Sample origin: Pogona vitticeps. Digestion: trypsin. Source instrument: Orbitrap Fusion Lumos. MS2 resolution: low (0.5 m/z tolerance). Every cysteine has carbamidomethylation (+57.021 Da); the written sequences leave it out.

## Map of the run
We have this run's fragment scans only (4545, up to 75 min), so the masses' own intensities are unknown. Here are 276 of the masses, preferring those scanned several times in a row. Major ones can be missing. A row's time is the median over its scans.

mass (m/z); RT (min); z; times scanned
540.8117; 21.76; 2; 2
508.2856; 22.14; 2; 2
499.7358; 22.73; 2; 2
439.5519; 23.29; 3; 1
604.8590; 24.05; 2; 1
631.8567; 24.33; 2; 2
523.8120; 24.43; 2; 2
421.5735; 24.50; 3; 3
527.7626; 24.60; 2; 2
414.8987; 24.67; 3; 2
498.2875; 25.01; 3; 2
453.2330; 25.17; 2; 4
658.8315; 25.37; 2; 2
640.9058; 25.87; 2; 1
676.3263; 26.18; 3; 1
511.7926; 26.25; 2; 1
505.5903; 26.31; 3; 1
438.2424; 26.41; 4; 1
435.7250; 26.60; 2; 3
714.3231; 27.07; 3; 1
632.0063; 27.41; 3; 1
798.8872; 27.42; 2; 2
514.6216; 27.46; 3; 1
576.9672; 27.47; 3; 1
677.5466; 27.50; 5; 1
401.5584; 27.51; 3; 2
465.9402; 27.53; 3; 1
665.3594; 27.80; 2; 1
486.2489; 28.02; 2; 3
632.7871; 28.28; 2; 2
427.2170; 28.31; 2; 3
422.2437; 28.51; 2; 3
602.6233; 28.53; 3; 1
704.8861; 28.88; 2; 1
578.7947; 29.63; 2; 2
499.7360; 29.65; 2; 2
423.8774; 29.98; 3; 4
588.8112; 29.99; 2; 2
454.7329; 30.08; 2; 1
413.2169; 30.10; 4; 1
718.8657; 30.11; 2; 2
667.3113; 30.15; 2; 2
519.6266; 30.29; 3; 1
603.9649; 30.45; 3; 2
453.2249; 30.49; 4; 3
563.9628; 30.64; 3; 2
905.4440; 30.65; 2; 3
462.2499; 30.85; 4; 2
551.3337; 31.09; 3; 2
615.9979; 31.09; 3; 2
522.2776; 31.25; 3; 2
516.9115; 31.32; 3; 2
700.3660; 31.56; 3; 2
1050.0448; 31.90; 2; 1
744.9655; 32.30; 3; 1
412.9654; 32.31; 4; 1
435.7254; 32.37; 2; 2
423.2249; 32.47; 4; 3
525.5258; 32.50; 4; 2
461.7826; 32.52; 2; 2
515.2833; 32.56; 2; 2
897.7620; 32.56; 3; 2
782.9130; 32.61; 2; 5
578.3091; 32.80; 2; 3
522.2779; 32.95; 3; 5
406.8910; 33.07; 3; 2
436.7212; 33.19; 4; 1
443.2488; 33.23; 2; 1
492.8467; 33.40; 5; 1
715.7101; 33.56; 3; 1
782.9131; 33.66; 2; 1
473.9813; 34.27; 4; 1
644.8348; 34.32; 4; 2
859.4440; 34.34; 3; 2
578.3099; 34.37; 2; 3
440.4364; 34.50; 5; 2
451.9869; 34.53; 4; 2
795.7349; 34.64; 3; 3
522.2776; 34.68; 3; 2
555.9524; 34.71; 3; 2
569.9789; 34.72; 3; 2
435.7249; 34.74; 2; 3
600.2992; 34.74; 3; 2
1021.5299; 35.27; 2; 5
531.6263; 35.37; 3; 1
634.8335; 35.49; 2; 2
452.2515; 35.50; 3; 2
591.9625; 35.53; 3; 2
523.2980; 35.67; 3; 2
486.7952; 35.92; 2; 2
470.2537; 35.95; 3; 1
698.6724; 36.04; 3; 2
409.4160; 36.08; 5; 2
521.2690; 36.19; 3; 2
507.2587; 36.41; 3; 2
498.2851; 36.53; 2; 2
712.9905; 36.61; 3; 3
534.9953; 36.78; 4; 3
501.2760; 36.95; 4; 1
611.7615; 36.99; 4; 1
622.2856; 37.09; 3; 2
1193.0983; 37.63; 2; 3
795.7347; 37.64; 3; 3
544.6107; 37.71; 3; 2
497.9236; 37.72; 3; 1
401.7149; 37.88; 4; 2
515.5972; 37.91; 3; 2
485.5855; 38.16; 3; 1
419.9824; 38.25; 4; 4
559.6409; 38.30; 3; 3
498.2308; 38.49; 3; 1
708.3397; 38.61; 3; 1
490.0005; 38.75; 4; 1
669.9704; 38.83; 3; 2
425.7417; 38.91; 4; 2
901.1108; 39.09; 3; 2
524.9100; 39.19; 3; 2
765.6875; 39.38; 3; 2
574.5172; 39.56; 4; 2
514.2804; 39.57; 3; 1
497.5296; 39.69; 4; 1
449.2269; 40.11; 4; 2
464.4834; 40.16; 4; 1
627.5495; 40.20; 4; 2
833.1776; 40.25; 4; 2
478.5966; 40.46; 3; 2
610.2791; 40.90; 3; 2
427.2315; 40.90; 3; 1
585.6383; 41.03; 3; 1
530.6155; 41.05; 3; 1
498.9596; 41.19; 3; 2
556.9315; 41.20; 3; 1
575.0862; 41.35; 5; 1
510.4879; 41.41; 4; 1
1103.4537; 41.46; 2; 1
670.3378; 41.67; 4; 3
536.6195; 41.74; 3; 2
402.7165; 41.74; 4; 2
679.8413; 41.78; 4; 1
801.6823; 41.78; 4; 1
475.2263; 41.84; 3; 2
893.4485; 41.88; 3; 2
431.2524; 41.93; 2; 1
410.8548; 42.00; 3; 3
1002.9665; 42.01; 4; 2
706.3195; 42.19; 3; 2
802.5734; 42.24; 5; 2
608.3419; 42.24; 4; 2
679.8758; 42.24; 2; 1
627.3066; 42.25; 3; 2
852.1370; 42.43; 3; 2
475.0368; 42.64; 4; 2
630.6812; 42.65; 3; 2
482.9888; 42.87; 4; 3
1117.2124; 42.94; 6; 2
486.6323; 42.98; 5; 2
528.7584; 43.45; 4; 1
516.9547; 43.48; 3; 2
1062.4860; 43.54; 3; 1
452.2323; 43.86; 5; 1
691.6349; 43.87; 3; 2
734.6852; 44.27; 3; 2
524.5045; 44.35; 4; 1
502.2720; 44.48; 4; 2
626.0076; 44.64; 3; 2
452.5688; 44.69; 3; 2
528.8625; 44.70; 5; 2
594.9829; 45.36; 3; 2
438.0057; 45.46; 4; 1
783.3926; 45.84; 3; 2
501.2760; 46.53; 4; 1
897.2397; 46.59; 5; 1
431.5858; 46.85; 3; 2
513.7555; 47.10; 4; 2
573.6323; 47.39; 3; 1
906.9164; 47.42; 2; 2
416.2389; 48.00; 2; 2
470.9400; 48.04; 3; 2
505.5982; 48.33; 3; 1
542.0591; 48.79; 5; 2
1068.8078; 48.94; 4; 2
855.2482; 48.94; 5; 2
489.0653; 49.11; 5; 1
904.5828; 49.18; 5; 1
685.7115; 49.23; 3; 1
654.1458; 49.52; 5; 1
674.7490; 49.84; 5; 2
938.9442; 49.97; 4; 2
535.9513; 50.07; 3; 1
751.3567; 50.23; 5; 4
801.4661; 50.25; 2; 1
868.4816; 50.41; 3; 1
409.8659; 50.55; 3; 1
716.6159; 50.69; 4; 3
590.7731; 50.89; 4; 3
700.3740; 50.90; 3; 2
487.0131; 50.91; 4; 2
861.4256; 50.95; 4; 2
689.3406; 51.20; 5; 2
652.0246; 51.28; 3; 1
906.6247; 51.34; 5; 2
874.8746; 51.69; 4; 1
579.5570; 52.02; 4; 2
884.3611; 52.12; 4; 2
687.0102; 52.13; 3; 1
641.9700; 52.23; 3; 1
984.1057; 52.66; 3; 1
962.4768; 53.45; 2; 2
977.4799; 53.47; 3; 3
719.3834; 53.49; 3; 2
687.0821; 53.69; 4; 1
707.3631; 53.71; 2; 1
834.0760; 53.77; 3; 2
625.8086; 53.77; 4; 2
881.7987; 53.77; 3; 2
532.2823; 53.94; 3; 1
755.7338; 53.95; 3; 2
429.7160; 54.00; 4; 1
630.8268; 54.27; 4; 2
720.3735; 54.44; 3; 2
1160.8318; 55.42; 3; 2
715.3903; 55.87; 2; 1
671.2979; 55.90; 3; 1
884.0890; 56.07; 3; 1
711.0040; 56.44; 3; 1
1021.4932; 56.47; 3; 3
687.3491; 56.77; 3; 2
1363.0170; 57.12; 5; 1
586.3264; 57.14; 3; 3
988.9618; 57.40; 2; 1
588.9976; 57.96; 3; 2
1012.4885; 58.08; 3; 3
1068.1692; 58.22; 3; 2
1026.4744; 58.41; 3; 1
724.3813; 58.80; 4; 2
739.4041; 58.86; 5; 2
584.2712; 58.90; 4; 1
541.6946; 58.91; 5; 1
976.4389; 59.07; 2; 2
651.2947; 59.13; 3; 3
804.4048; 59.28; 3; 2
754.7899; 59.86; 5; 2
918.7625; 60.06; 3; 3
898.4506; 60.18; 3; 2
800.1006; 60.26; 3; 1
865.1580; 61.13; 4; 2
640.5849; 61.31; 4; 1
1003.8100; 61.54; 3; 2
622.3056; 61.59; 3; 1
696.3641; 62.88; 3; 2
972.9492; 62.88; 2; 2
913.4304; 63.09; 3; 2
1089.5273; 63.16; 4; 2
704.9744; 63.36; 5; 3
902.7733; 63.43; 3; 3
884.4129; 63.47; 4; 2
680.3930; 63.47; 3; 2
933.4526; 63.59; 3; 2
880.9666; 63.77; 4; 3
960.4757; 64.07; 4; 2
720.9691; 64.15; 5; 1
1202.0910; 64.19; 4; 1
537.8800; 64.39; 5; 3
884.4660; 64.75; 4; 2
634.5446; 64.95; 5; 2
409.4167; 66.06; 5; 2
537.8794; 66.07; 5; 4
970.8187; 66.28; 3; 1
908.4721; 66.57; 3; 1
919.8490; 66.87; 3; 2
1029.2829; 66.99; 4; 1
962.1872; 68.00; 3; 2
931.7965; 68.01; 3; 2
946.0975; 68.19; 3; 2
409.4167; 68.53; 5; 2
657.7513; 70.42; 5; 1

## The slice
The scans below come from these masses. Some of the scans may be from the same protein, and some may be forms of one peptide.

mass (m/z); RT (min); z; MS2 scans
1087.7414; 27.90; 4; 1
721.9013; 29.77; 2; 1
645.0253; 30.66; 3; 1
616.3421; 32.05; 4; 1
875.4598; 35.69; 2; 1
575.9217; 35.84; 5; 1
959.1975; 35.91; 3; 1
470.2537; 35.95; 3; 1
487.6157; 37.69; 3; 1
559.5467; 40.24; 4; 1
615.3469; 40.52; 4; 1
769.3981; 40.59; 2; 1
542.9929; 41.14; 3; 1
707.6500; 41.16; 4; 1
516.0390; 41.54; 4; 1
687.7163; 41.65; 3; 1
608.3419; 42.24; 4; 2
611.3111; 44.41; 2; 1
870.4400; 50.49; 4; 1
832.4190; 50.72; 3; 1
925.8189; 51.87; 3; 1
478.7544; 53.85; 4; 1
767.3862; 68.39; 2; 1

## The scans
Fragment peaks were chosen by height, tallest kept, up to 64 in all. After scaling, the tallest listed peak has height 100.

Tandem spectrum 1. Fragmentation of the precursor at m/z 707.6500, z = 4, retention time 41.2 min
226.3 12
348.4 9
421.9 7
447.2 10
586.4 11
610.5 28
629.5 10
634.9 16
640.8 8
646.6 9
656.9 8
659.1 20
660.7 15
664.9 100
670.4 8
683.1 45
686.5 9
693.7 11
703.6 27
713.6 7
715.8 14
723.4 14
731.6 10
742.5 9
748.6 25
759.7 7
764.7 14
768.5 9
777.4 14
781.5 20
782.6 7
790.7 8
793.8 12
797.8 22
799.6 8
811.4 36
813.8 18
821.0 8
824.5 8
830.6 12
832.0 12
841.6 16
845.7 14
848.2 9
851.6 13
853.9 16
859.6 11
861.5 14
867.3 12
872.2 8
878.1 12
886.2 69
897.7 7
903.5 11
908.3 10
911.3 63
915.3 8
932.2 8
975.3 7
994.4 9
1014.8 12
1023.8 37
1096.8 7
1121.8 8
What each peak is: 586.4: b6 | 610.5: b18^3 | 629.5: y5 | 683.1: y19^3 or b7 | 723.4: b14^2 | 777.4: y22^3 | 824.5: y7-17 | 841.6: y7 | 861.5: b9-18 | 886.2: y25^3 | 911.3: y17^2 | 915.3: b18^2 | 975.3: y18^2 | 994.4: b20^2 | 1023.8: y19^2 | 1121.8: y21^2
Suggested sequence: TAPKTSPVPKPSRPPTSVSAPDLKNVR
Certainty: 99%
Protein: Microtubule-associated protein (LOC110082539, A0ABM5GMG3)

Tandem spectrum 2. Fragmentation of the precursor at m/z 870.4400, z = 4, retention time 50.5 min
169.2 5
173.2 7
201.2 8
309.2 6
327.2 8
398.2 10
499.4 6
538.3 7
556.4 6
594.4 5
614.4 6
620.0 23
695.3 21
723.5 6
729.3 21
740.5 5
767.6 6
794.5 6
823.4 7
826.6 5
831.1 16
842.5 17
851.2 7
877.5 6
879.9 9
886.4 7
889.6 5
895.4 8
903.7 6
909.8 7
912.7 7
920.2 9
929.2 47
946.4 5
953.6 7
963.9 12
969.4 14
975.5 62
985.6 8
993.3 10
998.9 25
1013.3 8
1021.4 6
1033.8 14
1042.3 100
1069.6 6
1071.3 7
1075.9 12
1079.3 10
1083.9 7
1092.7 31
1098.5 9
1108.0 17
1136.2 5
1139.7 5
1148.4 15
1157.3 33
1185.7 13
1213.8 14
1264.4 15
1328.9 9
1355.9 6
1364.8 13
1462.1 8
What each peak is: 327.2: b7^2 | 499.4: y4-18 | 538.3: b6-18 | 556.4: b6 | 620.0: y17^3 | 695.3: y19^3 or y12^2 | 723.5: y13^2 | 823.4: b9 | 831.1: y15^2 | 886.4: y24^3 | 920.2: y17-18^2 | 929.2: y17^2 | 975.5: y27^3 | 998.9: y28^3 | 1042.3: y19^2 | 1092.7: y20^2 | 1108.0: y31^3 | 1157.3: y21^2 | 1213.8: y22^2 | 1264.4: y23^2 | 1328.9: y24^2 | 1462.1: y27^2
Suggested sequence: SAPTQAPVAETIETPEPVQSGMVYRPPGAREGR
Certainty: 99%
Protein: Protein CDV3 homolog isoform X1 (CDV3, A0A6J0UI03)

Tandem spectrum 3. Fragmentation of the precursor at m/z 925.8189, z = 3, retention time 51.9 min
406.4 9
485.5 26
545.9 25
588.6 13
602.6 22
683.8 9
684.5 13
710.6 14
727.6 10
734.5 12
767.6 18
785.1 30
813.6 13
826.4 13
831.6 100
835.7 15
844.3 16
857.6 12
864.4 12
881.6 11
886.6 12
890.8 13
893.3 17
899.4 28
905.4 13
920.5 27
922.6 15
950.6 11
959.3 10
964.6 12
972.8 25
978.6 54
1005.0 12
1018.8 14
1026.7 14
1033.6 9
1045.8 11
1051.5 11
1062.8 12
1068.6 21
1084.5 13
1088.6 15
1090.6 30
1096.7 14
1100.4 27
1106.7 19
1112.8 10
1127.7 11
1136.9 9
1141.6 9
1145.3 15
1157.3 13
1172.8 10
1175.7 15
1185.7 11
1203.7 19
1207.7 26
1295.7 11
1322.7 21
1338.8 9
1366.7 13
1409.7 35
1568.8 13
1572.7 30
What each peak is: 406.4: y4 | 485.5: b4 or b13^3 | 545.9: b10^2 | 602.6: b11^2 | 710.6: b6 | 727.6: b13^2 | 734.5: y7 | 767.6: b7 | 785.1: b14^2 | 826.4: b15-18^2 | 831.6: y8 | 835.7: b15^2 | 864.4: b8 | 978.6: y9 | 1005.0: y18^2 | 1033.6: y19^2 | 1088.6: y20-18^2 or y10-18 | 1090.6: b10 | 1106.7: y10 | 1112.8: b20-18^2 | 1175.7: a11 | 1185.7: b21^2 or b11-18 | 1203.7: b11 | 1207.7: y11 | 1322.7: y12 | 1366.7: b12 | 1409.7: y13 | 1568.8: b14 | 1572.7: y14
Suggested sequence: TRKVPQGPPEIYSDTQFPSLQSTAK
Certainty: 99%
Protein: Protein CDV3 homolog isoform X1 (CDV3, A0A6J0UI03)

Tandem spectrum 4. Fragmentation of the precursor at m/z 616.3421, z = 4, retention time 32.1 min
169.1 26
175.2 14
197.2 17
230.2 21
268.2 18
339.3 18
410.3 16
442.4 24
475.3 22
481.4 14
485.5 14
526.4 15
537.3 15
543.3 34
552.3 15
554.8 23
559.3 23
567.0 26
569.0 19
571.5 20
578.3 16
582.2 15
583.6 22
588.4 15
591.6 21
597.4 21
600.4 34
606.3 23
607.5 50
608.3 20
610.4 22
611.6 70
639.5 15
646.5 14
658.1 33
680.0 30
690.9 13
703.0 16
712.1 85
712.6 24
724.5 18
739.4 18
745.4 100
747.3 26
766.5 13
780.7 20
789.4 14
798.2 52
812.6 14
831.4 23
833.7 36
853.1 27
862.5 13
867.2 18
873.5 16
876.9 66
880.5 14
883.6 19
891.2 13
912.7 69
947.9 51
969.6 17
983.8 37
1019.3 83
What each peak is: 230.2: b2 | 485.5: b11^2 | 543.3: y5 | 639.5: b7 | 680.0: y22^3 | 712.1: y14^2 | 745.4: y24^3 | 747.3: b16^2 or y15^2 | 798.2: y16^2 | 833.7: y17^2 | 873.5: y9 | 876.9: y18^2 | 912.7: y19^2 | 947.9: y20^2 | 969.6: b11 | 983.8: y21^2 | 1019.3: y22^2
Suggested sequence: TKPVAAAASATAPAKRPASATPGQNK
Certainty: 99%
Protein: Microtubule-associated protein (LOC110082539, A0ABM5GMG3)

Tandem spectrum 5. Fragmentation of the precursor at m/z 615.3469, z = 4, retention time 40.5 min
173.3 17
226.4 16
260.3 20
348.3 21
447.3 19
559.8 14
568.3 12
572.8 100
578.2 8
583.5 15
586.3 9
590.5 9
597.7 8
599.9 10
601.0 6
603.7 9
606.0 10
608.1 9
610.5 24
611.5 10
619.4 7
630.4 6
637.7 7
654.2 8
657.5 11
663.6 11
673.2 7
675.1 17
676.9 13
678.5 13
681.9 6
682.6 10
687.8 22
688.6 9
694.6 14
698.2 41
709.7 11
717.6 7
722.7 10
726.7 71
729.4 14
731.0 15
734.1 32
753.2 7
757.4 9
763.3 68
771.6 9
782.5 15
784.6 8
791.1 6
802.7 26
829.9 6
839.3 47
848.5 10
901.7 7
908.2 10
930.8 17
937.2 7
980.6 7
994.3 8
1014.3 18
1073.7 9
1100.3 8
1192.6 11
Against scan 1, the neutral mass is about 369.21 Da lighter. Shared peaks include that scan's b6 and b20^2. Moved by the same mass, divided by the ion's charge: that scan's y5 to 260.3 (y2 here), y17^2 to 726.7 (y14^2 here), y19^2 to 839.3 (y16^2 here), y21^2 to 937.2 (y18^2 here), y22^3 to 654.2 (y19^3 here).
What each peak is: 173.3: b2 | 260.3: y2 | 586.3: b6 | 630.4: y6 | 654.2: y19^3 | 717.6: y14-18^2 | 726.7: y14^2 | 729.4: y7 | 734.1: b22^3 | 771.6: b15^2 or b23^3 | 782.5: b8 | 839.3: y16^2 | 937.2: y18^2 | 980.6: y19^2 | 994.3: b20^2 | 1100.3: b22^2
Suggested sequence: TAPKTSPVPKPSRPPTSVSAPDLK
Certainty: 99%
Protein: Microtubule-associated protein (LOC110082539, A0ABM5GMG3)

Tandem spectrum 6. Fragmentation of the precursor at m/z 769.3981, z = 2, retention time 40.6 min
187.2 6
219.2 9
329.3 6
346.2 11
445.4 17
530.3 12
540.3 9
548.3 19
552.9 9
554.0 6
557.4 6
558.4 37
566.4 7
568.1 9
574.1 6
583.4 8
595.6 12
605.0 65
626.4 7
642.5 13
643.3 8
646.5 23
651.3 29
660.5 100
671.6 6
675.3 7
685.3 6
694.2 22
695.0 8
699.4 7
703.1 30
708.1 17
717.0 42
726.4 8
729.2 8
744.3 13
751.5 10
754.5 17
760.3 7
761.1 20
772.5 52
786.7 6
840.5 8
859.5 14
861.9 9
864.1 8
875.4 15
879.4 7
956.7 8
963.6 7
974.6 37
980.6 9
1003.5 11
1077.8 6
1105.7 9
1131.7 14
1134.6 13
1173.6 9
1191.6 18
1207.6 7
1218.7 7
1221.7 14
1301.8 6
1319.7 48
What each peak is: 219.2: y2 | 329.3: y3-18 | 445.4: b4 | 540.3: b5-18 | 558.4: b5 | 568.1: b10^2 | 642.5: b6-17 | 660.5: b12^2 | 675.3: y12^2 | 717.0: b13^2 | 754.5: b7-18 | 760.3: prec-18^2 | 772.5: b7 | 859.5: b8 | 879.4: y8 | 956.7: b9-18 | 974.6: b9 | 980.6: y9 | 1134.6: b10 | 1173.6: b11-18 | 1191.6: b11 | 1221.7: y11 | 1301.8: b12-18 | 1319.7: b12
Suggested sequence: TSKKITISDCGQLS
Certainty: 99%
Protein: Peptidyl-prolyl cis-trans isomerase (PPIA, A0A6J0UGD9)

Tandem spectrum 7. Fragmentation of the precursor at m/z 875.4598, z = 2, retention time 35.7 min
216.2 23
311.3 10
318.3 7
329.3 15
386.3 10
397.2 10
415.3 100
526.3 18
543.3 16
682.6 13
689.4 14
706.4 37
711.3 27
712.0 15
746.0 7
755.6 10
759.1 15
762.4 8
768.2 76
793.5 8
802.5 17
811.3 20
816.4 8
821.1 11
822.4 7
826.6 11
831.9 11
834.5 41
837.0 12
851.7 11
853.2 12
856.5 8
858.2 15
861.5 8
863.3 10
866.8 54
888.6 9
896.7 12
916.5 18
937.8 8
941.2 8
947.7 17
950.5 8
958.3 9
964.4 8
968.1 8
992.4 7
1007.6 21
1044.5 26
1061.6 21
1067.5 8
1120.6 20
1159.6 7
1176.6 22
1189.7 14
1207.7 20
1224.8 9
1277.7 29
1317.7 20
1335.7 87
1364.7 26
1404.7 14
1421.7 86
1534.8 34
What each peak is: 216.2: b2 | 311.3: b3-18 | 318.3: y4 | 329.3: b3 | 386.3: b4 | 397.2: y5-18 | 415.3: y5 | 526.3: y6-17 | 543.3: y6 | 689.4: b7 | 706.4: y7 | 759.1: y15-18^2 | 768.2: y15^2 | 793.5: b16-18^2 | 802.5: b16^2 | 816.4: y8-18 | 831.9: y16^2 | 834.5: y8 | 866.8: prec-18^2 | 916.5: b9 | 947.7: y9 | 1044.5: b10 or y10-17 | 1061.6: y10 | 1159.6: y11-17 | 1176.6: y11 | 1189.7: b11-18 | 1207.7: b11 | 1277.7: y12 | 1317.7: b12-18 | 1335.7: b12 | 1364.7: y13 | 1404.7: y14-17 or a13 | 1421.7: y14 | 1534.8: y15
Suggested sequence: SKIGSTDNIKYQPGGGK
Certainty: 99%
Protein: Microtubule-associated protein (LOC110082539, A0ABM5GMG3)

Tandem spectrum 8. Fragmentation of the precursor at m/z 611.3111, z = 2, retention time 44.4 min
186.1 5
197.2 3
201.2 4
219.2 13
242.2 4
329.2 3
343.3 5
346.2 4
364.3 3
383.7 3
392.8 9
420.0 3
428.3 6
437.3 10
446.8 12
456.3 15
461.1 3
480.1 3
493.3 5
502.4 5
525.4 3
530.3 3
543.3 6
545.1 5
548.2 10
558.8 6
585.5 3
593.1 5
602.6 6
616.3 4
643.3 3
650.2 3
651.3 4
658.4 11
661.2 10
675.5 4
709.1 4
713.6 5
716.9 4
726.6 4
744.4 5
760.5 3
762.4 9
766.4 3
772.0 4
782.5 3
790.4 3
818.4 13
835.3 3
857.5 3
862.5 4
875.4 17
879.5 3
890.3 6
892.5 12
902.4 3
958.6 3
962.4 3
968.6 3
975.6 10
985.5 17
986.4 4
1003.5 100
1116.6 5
Relative to scan 6, this peptide measures about 316.17 Da lighter. Shared peaks include scan 6's y2 and y8. Moved by the same mass: scan 6's b5 to 242.2 (b2 here), b7 to 456.3 (b4 here), b8 to 543.3 (b5 here), b9 to 658.4 (b6 here), b10 to 818.4 (b7 here).
What each peak is: 201.2: y2-18 | 219.2: y2 | 242.2: b2 | 329.2: y3-18 | 343.3: b3 | 428.3: a4 | 456.3: b4 | 525.4: b5-18 | 543.3: b5 | 658.4: b6 | 661.2: y6-18 | 766.4: y7 | 790.4: a7 | 818.4: b7 | 857.5: b8-18 | 875.4: b8 | 879.5: y8 | 962.4: y9-18 | 975.6: a9 | 985.5: b9-18 | 1003.5: b9 | 1116.6: b10
Suggested sequence: KITISDCGQLS
Certainty: 99%
Protein: Peptidyl-prolyl cis-trans isomerase (PPIA, A0A6J0UGD9)

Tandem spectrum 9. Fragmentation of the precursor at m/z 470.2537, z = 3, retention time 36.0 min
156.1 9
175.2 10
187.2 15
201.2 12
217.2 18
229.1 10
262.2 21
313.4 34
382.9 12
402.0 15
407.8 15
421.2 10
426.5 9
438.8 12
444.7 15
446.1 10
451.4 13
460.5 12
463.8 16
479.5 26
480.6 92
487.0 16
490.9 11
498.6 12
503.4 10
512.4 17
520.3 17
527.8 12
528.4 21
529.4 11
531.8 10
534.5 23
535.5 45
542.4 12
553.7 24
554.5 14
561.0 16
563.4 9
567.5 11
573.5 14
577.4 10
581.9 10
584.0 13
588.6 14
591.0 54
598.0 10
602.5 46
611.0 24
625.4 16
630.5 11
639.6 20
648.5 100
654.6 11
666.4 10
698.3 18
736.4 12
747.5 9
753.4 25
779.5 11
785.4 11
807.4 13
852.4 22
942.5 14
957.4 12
What each peak is: 201.2: a2 | 229.1: b2 | 451.4: y4 | 490.9: y9^2 | 534.5: y10^2 | 588.6: b11^2 | 591.0: y11^2 | 648.5: y12^2 | 666.4: y6 | 753.4: y7 | 852.4: y8
Suggested sequence: IDLSKVSSKCGSK
Certainty: 99%
Protein: Microtubule-associated protein (LOC110082539, A0ABM5GMG3)

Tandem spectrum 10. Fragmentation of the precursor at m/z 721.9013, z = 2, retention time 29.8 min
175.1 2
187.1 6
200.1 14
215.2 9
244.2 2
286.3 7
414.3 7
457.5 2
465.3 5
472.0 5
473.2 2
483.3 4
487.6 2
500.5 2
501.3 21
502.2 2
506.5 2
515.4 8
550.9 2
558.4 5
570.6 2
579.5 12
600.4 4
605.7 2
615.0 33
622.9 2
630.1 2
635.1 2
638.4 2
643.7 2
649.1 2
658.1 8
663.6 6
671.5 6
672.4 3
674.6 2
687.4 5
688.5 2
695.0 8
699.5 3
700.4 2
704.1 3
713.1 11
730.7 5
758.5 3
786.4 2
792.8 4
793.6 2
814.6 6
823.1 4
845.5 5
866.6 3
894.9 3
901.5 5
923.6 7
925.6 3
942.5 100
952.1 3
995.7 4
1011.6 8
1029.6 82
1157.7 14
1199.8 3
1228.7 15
What each peak is: 187.1: a2 | 215.2: b2 | 244.2: y2 | 286.3: b3 | 414.3: b4 | 472.0: y9^2 | 483.3: b5-18 | 501.3: b5 | 502.2: b5 isotope | 515.4: y10^2 | 558.4: y5 | 579.5: y11^2 | 615.0: y12^2 | 671.5: y13^2 | 687.4: y6 | 688.5: y6 isotope | 713.1: prec-18^2 | 758.5: y7 | 845.5: y8 | 925.6: y9-17 | 942.5: y9 | 1011.6: y10-18 | 1029.6: y10 | 1157.7: y11 | 1199.8: b12 | 1228.7: y12
Suggested sequence: TLAKSPSAEASRPK
Certainty: 99%
Protein: Microtubule-associated protein (LOC110082539, A0ABM5GMG3)

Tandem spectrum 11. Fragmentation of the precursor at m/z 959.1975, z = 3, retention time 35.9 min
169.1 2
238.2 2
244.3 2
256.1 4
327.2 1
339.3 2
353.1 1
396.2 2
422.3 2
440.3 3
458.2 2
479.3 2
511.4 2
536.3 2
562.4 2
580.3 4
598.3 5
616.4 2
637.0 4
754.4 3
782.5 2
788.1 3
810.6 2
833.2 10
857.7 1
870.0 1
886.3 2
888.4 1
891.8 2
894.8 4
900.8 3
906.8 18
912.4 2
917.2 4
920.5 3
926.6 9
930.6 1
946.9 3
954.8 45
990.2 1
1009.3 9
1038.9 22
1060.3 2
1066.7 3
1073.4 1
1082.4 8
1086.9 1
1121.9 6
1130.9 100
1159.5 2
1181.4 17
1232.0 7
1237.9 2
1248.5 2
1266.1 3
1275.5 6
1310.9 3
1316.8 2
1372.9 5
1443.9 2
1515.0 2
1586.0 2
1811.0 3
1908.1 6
What each peak is: 244.3: y2 | 256.1: b3 | 754.4: y24^3 | 788.1: y25^3 | 906.8: y29^3 | 954.8: y20^2 | 1038.9: y22^2 | 1082.4: y23^2 | 1130.9: y24^2 | 1181.4: y25^2 | 1275.5: y27^2 | 1310.9: y28^2 | 1372.9: y13 | 1443.9: y14 | 1515.0: y15 | 1586.0: y16 | 1811.0: y19 | 1908.1: y20
Suggested sequence: SAPASTTPSPAPPGAAAAPASRPKPKPAVPK
Certainty: 95%
Protein: Microtubule-associated protein (LOC110082539, A0ABM5GMG3)

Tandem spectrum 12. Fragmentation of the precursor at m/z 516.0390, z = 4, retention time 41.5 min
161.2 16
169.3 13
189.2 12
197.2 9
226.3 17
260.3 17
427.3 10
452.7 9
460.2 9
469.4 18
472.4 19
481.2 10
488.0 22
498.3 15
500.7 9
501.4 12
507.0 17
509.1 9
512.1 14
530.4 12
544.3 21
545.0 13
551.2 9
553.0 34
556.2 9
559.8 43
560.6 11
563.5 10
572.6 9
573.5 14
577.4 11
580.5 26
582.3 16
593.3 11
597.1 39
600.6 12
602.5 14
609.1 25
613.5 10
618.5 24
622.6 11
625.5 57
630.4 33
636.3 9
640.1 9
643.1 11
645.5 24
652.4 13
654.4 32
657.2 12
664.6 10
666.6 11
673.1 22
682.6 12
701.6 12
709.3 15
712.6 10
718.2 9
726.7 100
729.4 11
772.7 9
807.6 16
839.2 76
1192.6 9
Relative to scan 5, the neutral mass is about 397.23 Da lighter. The peaks in common include that scan's y2, y6, y7, y14^2, y16^2 and y19^3. Shifted by that mass: that scan's b6 to 189.2 (b2 here).
What each peak is: 161.2: a2 | 189.2: b2 | 260.3: y2 | 452.7: y13^3 | 472.4: y4 | 559.8: y16^3 | 625.5: y18^3 or y12-18^2 | 630.4: y6 | 654.4: y19^3 | 712.6: y7-17 | 726.7: y14^2 | 729.4: y7 | 839.2: y16^2
Suggested sequence: TSPVPKPSRPPTSVSAPDLK
Certainty: 99%
Protein: Microtubule-associated protein (LOC110082539, A0ABM5GMG3)

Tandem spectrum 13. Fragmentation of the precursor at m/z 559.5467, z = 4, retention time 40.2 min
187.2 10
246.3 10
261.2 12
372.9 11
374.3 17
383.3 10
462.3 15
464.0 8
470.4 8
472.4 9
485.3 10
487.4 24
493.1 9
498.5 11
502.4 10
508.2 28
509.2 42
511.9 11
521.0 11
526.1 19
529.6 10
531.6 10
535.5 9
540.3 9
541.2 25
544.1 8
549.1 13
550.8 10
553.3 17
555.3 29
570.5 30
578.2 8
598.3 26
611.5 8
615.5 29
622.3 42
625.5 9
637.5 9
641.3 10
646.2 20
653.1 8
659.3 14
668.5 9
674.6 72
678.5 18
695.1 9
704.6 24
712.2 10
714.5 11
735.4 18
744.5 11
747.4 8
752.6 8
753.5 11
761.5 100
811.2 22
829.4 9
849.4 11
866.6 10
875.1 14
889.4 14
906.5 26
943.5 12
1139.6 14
What each peak is: 261.2: y2 | 374.3: y3 | 470.4: y4-17 | 487.4: y4 | 521.0: b9^2 | 549.1: y11^2 | 555.3: prec-18^4 | 570.5: b10^2 | 598.3: y12^2 or y5-17 | 615.5: y5 | 704.6: b14^2 | 714.5: y6 | 747.4: a7 | 761.5: b15^2 | 811.2: b16^2 | 875.1: b17^2 | 1139.6: b10
Suggested sequence: CGSKDNIKHVPGGGNVQILNK
Certainty: 90%
Protein: Microtubule-associated protein (LOC110082539, A0ABM5GMG3)

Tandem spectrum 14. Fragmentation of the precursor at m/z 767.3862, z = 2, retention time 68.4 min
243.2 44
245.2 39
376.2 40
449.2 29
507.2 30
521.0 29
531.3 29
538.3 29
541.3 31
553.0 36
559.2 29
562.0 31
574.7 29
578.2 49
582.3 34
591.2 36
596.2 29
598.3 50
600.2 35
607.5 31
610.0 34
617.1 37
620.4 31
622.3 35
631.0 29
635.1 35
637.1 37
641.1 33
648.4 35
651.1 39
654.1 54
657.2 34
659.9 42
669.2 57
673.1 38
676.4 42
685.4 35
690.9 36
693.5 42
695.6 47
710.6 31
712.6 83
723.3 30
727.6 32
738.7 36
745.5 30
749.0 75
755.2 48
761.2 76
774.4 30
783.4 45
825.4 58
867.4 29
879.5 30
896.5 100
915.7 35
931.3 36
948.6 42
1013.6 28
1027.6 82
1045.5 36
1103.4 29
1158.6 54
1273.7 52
What each peak is: 376.2: y3 | 507.2: y4 | 582.3: b6-17 | 654.1: y12^2 | 825.4: b8 | 879.5: b9-17 | 896.5: b9 | 1027.6: b10 | 1103.4: y10-18 | 1158.6: b11 | 1273.7: b12
Suggested sequence: INKGADLLAMMDEL
Certainty: 99%
Protein: Protein OSCP1 isoform X1 (OSCP1, A0ABM5ET58)

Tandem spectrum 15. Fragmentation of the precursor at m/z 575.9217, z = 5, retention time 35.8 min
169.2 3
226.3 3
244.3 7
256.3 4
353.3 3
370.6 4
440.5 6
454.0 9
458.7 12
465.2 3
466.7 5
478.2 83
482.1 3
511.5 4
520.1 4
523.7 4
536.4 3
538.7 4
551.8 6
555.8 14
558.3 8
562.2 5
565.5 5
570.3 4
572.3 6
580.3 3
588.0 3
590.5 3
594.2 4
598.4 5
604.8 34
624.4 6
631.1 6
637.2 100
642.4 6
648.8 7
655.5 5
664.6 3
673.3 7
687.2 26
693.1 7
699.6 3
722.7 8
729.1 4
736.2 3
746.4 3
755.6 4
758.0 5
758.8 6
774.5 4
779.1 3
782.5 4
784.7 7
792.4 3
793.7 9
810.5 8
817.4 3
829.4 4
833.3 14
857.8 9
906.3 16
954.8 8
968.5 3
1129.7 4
What each peak is: 244.3: y2 | 604.8: y19^3 | 637.2: y20^3 or b15-18^2 | 722.7: y14^2 | 758.0: y15^2 | 793.7: y16^2 | 857.8: y18^2 | 906.3: y19^2 | 954.8: y20^2 | 968.5: b11
Suggested sequence: SAPASTTPSPAPPGAAAAPASRPKPKPAVPK
Certainty: 90%
Protein: Microtubule-associated protein (LOC110082539, A0ABM5GMG3)

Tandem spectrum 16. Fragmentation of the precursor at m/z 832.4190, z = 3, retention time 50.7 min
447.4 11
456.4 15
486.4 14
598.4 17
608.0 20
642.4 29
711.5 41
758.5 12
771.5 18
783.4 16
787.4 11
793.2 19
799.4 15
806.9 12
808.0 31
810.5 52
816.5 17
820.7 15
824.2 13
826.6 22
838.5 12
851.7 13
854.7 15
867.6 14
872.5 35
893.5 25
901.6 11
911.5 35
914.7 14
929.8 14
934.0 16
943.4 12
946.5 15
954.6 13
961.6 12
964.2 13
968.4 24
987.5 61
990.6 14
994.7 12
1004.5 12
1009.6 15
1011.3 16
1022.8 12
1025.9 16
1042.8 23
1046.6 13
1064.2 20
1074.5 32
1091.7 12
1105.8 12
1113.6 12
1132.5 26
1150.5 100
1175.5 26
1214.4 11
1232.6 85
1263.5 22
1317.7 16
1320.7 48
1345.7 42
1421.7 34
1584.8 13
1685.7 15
What each peak is: 456.4: b8^2 | 486.4: y4 | 598.4: b5 | 608.0: b11-18^2 | 642.4: y6 | 711.5: y13^2 or b6 | 771.5: y7 | 793.2: y14^2 | 810.5: b7 | 826.6: prec-18^3 | 872.5: y8 | 911.5: b8 | 987.5: y9 | 1046.6: a9 | 1074.5: b9 | 1132.5: y10-18 | 1150.5: y10 | 1175.5: b10 or b21^2 | 1232.6: b11 | 1263.5: y11 | 1320.7: y12 | 1345.7: b12 | 1421.7: y13 | 1584.8: y14 | 1685.7: y15
Suggested sequence: SREPQLVTYTGIYDTEGVTHTK
Certainty: 98%
Protein: CB1 cannabinoid receptor-interacting protein 1 (CNRIP1, A0A6J0VJ13)

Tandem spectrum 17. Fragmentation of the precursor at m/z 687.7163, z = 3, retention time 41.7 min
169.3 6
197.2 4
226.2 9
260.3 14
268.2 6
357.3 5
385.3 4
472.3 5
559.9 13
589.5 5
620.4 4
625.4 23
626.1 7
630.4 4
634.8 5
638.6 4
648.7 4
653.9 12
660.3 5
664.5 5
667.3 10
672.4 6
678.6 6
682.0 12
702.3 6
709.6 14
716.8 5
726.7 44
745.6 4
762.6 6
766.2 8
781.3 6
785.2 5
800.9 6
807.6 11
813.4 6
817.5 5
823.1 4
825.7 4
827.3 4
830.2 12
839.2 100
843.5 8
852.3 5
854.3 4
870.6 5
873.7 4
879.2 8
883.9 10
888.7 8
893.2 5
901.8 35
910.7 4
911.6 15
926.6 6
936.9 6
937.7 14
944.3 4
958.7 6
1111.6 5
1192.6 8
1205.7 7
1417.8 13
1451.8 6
The same neutral mass as scan 12, at another charge and at about the same time. Shared peaks include that scan's y2, y4, y6, y14^2, y16^2 and y16^3.
What each peak is: 260.3: y2 | 268.2: b3-18 | 385.3: b4 | 472.3: y4 | 559.9: y16^3 | 625.4: y18^3 or y12-18^2 | 630.4: y6 | 667.3: b13^2 | 682.0: prec-18^3 | 726.7: y14^2 | 830.2: y16-18^2 | 839.2: y16^2 | 888.7: y17^2 | 901.8: b18^2 | 1111.6: y11 | 1451.8: y14
Suggested sequence: TSPVPKPSRPPTSVSAPDLK
Certainty: 99%
Protein: Microtubule-associated protein (LOC110082539, A0ABM5GMG3)

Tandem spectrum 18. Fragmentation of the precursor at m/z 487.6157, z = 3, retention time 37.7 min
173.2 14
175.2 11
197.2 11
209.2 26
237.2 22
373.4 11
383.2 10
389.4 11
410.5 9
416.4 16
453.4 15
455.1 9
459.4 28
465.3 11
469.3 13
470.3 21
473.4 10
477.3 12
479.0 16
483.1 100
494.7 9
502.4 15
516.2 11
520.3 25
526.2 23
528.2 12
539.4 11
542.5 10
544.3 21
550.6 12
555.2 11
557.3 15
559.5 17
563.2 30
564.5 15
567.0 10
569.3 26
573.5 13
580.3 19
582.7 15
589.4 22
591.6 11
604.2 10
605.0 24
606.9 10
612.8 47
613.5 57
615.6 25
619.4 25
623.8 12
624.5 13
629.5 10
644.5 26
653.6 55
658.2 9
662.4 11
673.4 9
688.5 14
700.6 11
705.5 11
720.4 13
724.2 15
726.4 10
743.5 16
What each peak is: 209.2: a2 | 237.2: b2 | 389.4: y3 | 479.0: y8^2 | 502.4: y4 | 564.5: y11^2 | 612.8: y12^2 | 615.6: y5 | 619.4: b7 | 658.2: b13^2 | 662.4: y13^2 | 743.5: y6
Suggested sequence: HVPGGGNVQILNKK
Certainty: 99%
Protein: Microtubule-associated protein (LOC110082539, A0ABM5GMG3)

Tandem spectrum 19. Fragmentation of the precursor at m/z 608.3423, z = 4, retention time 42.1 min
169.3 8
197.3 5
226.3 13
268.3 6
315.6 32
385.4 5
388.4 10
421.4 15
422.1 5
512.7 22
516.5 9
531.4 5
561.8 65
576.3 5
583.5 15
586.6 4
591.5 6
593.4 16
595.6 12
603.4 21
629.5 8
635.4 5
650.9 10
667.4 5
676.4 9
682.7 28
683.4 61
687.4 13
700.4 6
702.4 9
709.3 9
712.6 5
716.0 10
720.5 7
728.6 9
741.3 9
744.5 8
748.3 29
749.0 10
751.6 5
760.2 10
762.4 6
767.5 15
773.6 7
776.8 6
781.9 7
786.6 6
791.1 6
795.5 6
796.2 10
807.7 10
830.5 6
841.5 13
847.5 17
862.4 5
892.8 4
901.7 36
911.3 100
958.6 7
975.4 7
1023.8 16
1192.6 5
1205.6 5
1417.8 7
Against scan 17, this peptide measures about 369.21 Da heavier. Recurring here: that scan's b4 and b18^2. Shifted by that mass, divided by the ion's charge: that scan's y2 to 629.5 (y5 here), y4 to 841.5 (y7 here), y14^2 to 911.3 (y17^2 here), y16^2 to 1023.8 (y19^2 here).
What each peak is: 268.3: b3-18 | 315.6: y5^2 | 385.4: b4 | 388.4: y3 | 421.4: y7^2 | 516.5: y4 | 593.4: y11^2 | 629.5: y5 | 716.0: y20^3 | 741.3: y14^2 | 744.5: y6 | 748.3: y21^3 | 760.2: b15^2 | 786.6: b16-18^2 | 795.5: b16^2 | 841.5: y7 | 862.4: y16^2 | 901.7: b18^2 | 911.3: y17^2 | 975.4: y18^2 | 1023.8: y19^2
Suggested sequence: TSPVPKPSRPPTSVSAPDLKNVR
Certainty: 99%
Protein: Microtubule-associated protein (LOC110082539, A0ABM5GMG3)

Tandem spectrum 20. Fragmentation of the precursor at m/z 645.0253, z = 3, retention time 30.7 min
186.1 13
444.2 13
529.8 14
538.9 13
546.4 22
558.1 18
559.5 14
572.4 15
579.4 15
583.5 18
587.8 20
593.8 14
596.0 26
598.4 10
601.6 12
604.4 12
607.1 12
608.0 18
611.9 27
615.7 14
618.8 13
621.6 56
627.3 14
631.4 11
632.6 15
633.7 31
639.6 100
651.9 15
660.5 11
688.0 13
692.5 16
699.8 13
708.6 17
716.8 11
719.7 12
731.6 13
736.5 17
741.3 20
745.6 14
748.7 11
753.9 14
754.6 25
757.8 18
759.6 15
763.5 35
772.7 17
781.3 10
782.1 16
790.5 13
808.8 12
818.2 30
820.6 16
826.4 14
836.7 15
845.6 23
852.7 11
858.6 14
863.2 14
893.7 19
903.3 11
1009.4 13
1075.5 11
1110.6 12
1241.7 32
What each peak is: 186.1: b2 | 546.4: b5-18 | 583.5: y16^3 | 587.8: b12^2 | 621.6: y12^2 or y17^3 | 631.4: y5 | 651.9: b13^2 | 692.5: b6 | 708.6: b14^2 | 753.9: y14^2 | 759.6: y6 | 818.2: y15^2 | 858.6: y7 | 1075.5: b11 | 1241.7: y12
Suggested sequence: ANIKHKPGGGDVKIENQK
Certainty: 99%
Protein: Microtubule-associated protein (LOC110082539, A0ABM5GMG3)

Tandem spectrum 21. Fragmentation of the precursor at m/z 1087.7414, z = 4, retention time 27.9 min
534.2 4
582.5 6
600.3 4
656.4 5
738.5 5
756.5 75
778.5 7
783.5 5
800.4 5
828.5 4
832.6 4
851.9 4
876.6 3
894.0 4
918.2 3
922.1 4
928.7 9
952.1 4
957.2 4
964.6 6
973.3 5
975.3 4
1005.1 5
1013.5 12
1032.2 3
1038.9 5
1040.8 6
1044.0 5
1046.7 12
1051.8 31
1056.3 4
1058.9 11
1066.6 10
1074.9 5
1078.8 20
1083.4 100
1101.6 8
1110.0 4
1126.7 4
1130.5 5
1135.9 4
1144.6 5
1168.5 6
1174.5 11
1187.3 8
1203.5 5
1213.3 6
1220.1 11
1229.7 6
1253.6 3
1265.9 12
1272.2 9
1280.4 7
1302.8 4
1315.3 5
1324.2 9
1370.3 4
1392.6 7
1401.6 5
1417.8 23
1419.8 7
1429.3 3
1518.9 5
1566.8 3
What each peak is: 534.2: y6 | 928.7: y25^3 | 1013.5: b27^3 | 1046.7: y10 | 1058.9: b28^3 or b19-17^2 | 1083.4: prec-18^4 | 1101.6: b29^3 | 1174.5: y11 | 1280.4: y23^2
Suggested sequence: SGPGQQHHQSQQQHHSSQQHHSSLSQQHQQQQQGSGGEK
Certainty: 90%
Protein: Splicing factor, proline- and glutamine-rich isoform X1 (SFPQ, A0A6J0UV14)

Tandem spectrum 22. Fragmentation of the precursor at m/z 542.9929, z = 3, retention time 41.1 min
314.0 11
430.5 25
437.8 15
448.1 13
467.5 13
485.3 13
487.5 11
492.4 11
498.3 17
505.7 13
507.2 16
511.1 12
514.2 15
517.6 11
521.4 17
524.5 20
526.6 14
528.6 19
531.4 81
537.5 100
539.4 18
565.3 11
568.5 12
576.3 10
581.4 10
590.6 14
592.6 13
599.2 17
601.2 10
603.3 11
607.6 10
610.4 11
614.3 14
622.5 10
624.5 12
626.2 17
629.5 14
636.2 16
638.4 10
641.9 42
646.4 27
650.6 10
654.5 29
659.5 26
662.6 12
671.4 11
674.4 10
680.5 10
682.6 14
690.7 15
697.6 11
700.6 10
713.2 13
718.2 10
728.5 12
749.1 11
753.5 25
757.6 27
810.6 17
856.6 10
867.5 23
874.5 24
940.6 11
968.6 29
What each peak is: 430.5: y4 | 437.8: y9^2 | 487.5: y10^2 | 531.4: y5 | 654.5: b6 | 659.5: y6 | 671.4: y13^2 | 753.5: b7 | 757.6: y15^2 | 810.6: b8 | 867.5: b9 | 874.5: y9 | 968.6: b10
Suggested sequence: LGDRVLVGGTKTGVVR
Certainty: 99%
Protein: CAP-Gly domain-containing linker protein 2 isoform X1 (CLIP2, A0A6J0U9D1)

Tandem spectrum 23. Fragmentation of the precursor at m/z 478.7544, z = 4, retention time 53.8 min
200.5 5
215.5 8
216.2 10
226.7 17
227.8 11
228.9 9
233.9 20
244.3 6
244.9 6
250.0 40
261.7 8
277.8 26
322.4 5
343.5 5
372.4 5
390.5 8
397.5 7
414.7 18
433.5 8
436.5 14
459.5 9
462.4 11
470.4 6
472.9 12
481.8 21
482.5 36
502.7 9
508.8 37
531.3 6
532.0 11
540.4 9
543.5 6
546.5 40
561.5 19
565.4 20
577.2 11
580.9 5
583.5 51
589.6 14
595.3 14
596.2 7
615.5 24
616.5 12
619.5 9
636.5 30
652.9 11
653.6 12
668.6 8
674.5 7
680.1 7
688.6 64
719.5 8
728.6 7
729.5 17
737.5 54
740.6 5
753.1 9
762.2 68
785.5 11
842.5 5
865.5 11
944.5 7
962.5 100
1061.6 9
What each peak is: 322.4: y2 | 433.5: y7^2 | 436.5: y3 | 459.5: y12^3 | 472.9: y8-18^2 | 481.8: y8^2 | 565.4: y4 | 595.3: y10^2 | 636.5: y5 | 652.9: y11^2 | 674.5: b12^2 | 688.6: y12^2 | 719.5: y6-18 | 737.5: y6 | 753.1: y13-18^2 | 762.2: y13^2 | 865.5: y7 | 962.5: y8 | 1061.6: y9
Suggested sequence: FELFADKVPKTAENFR
Certainty: 99%
Protein: Peptidyl-prolyl cis-trans isomerase (PPIA, A0A6J0UGD9)

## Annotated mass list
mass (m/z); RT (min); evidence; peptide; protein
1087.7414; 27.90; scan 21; SGPGQQHHQSQQQHHSSQQHHSSLSQQHQQQQQGSGGEK; SFPQ
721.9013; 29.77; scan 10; TLAKSPSAEASRPK; Microtubule-associated protein (A0ABM5GMG3)
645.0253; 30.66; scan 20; ANIKHKPGGGDVKIENQK; Microtubule-associated protein (A0ABM5GMG3)
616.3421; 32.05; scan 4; TKPVAAAASATAPAKRPASATPGQNK; Microtubule-associated protein (A0ABM5GMG3)
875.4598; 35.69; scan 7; SKIGSTDNIKYQPGGGK; Microtubule-associated protein (A0ABM5GMG3)
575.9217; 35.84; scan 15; SAPASTTPSPAPPGAAAAPASRPKPKPAVPK; Microtubule-associated protein (A0ABM5GMG3)
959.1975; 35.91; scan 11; SAPASTTPSPAPPGAAAAPASRPKPKPAVPK; Microtubule-associated protein (A0ABM5GMG3)
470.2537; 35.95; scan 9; IDLSKVSSKCGSK; Microtubule-associated protein (A0ABM5GMG3)
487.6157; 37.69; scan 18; HVPGGGNVQILNKK; Microtubule-associated protein (A0ABM5GMG3)
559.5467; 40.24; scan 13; CGSKDNIKHVPGGGNVQILNK; Microtubule-associated protein (A0ABM5GMG3)
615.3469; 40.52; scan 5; TAPKTSPVPKPSRPPTSVSAPDLK; Microtubule-associated protein (A0ABM5GMG3)
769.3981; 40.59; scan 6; TSKKITISDCGQLS; PPIA
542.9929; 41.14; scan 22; LGDRVLVGGTKTGVVR; CLIP2
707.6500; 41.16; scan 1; TAPKTSPVPKPSRPPTSVSAPDLKNVR; Microtubule-associated protein (A0ABM5GMG3)
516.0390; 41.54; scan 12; TSPVPKPSRPPTSVSAPDLK; Microtubule-associated protein (A0ABM5GMG3)
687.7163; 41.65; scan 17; TSPVPKPSRPPTSVSAPDLK; Microtubule-associated protein (A0ABM5GMG3)
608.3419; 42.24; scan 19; TSPVPKPSRPPTSVSAPDLKNVR; Microtubule-associated protein (A0ABM5GMG3)
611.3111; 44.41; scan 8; KITISDCGQLS; PPIA
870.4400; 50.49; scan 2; SAPTQAPVAETIETPEPVQSGMVYRPPGAREGR; CDV3
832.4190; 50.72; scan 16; SREPQLVTYTGIYDTEGVTHTK; CNRIP1
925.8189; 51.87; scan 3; TRKVPQGPPEIYSDTQFPSLQSTAK; CDV3
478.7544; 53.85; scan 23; FELFADKVPKTAENFR; PPIA
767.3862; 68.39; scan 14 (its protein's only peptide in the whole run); INKGADLLAMMDEL; OSCP1 (rests on one peptide)

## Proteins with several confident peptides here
- Scans 1, 4, 5, 7, 9, 10, 11, 12, 13, 15, 17, 18, 19 and 20: 12 peptides of Microtubule-associated protein (LOC110082539, A0ABM5GMG3). These scans cover residues 2074-2099, 2209-2253, 2273-2316 and 2373-2425 of its 2508 residues.
- Scans 2 and 3: 2 peptides of Protein CDV3 homolog isoform X1 (CDV3, A0A6J0UI03). These scans cover residues 140-197 of its 244 residues.
- Scans 6, 8 and 23: 3 peptides of Peptidyl-prolyl cis-trans isomerase (PPIA, A0A6J0UGD9). These scans cover residues 22-37 and 152-165 of its 165 residues.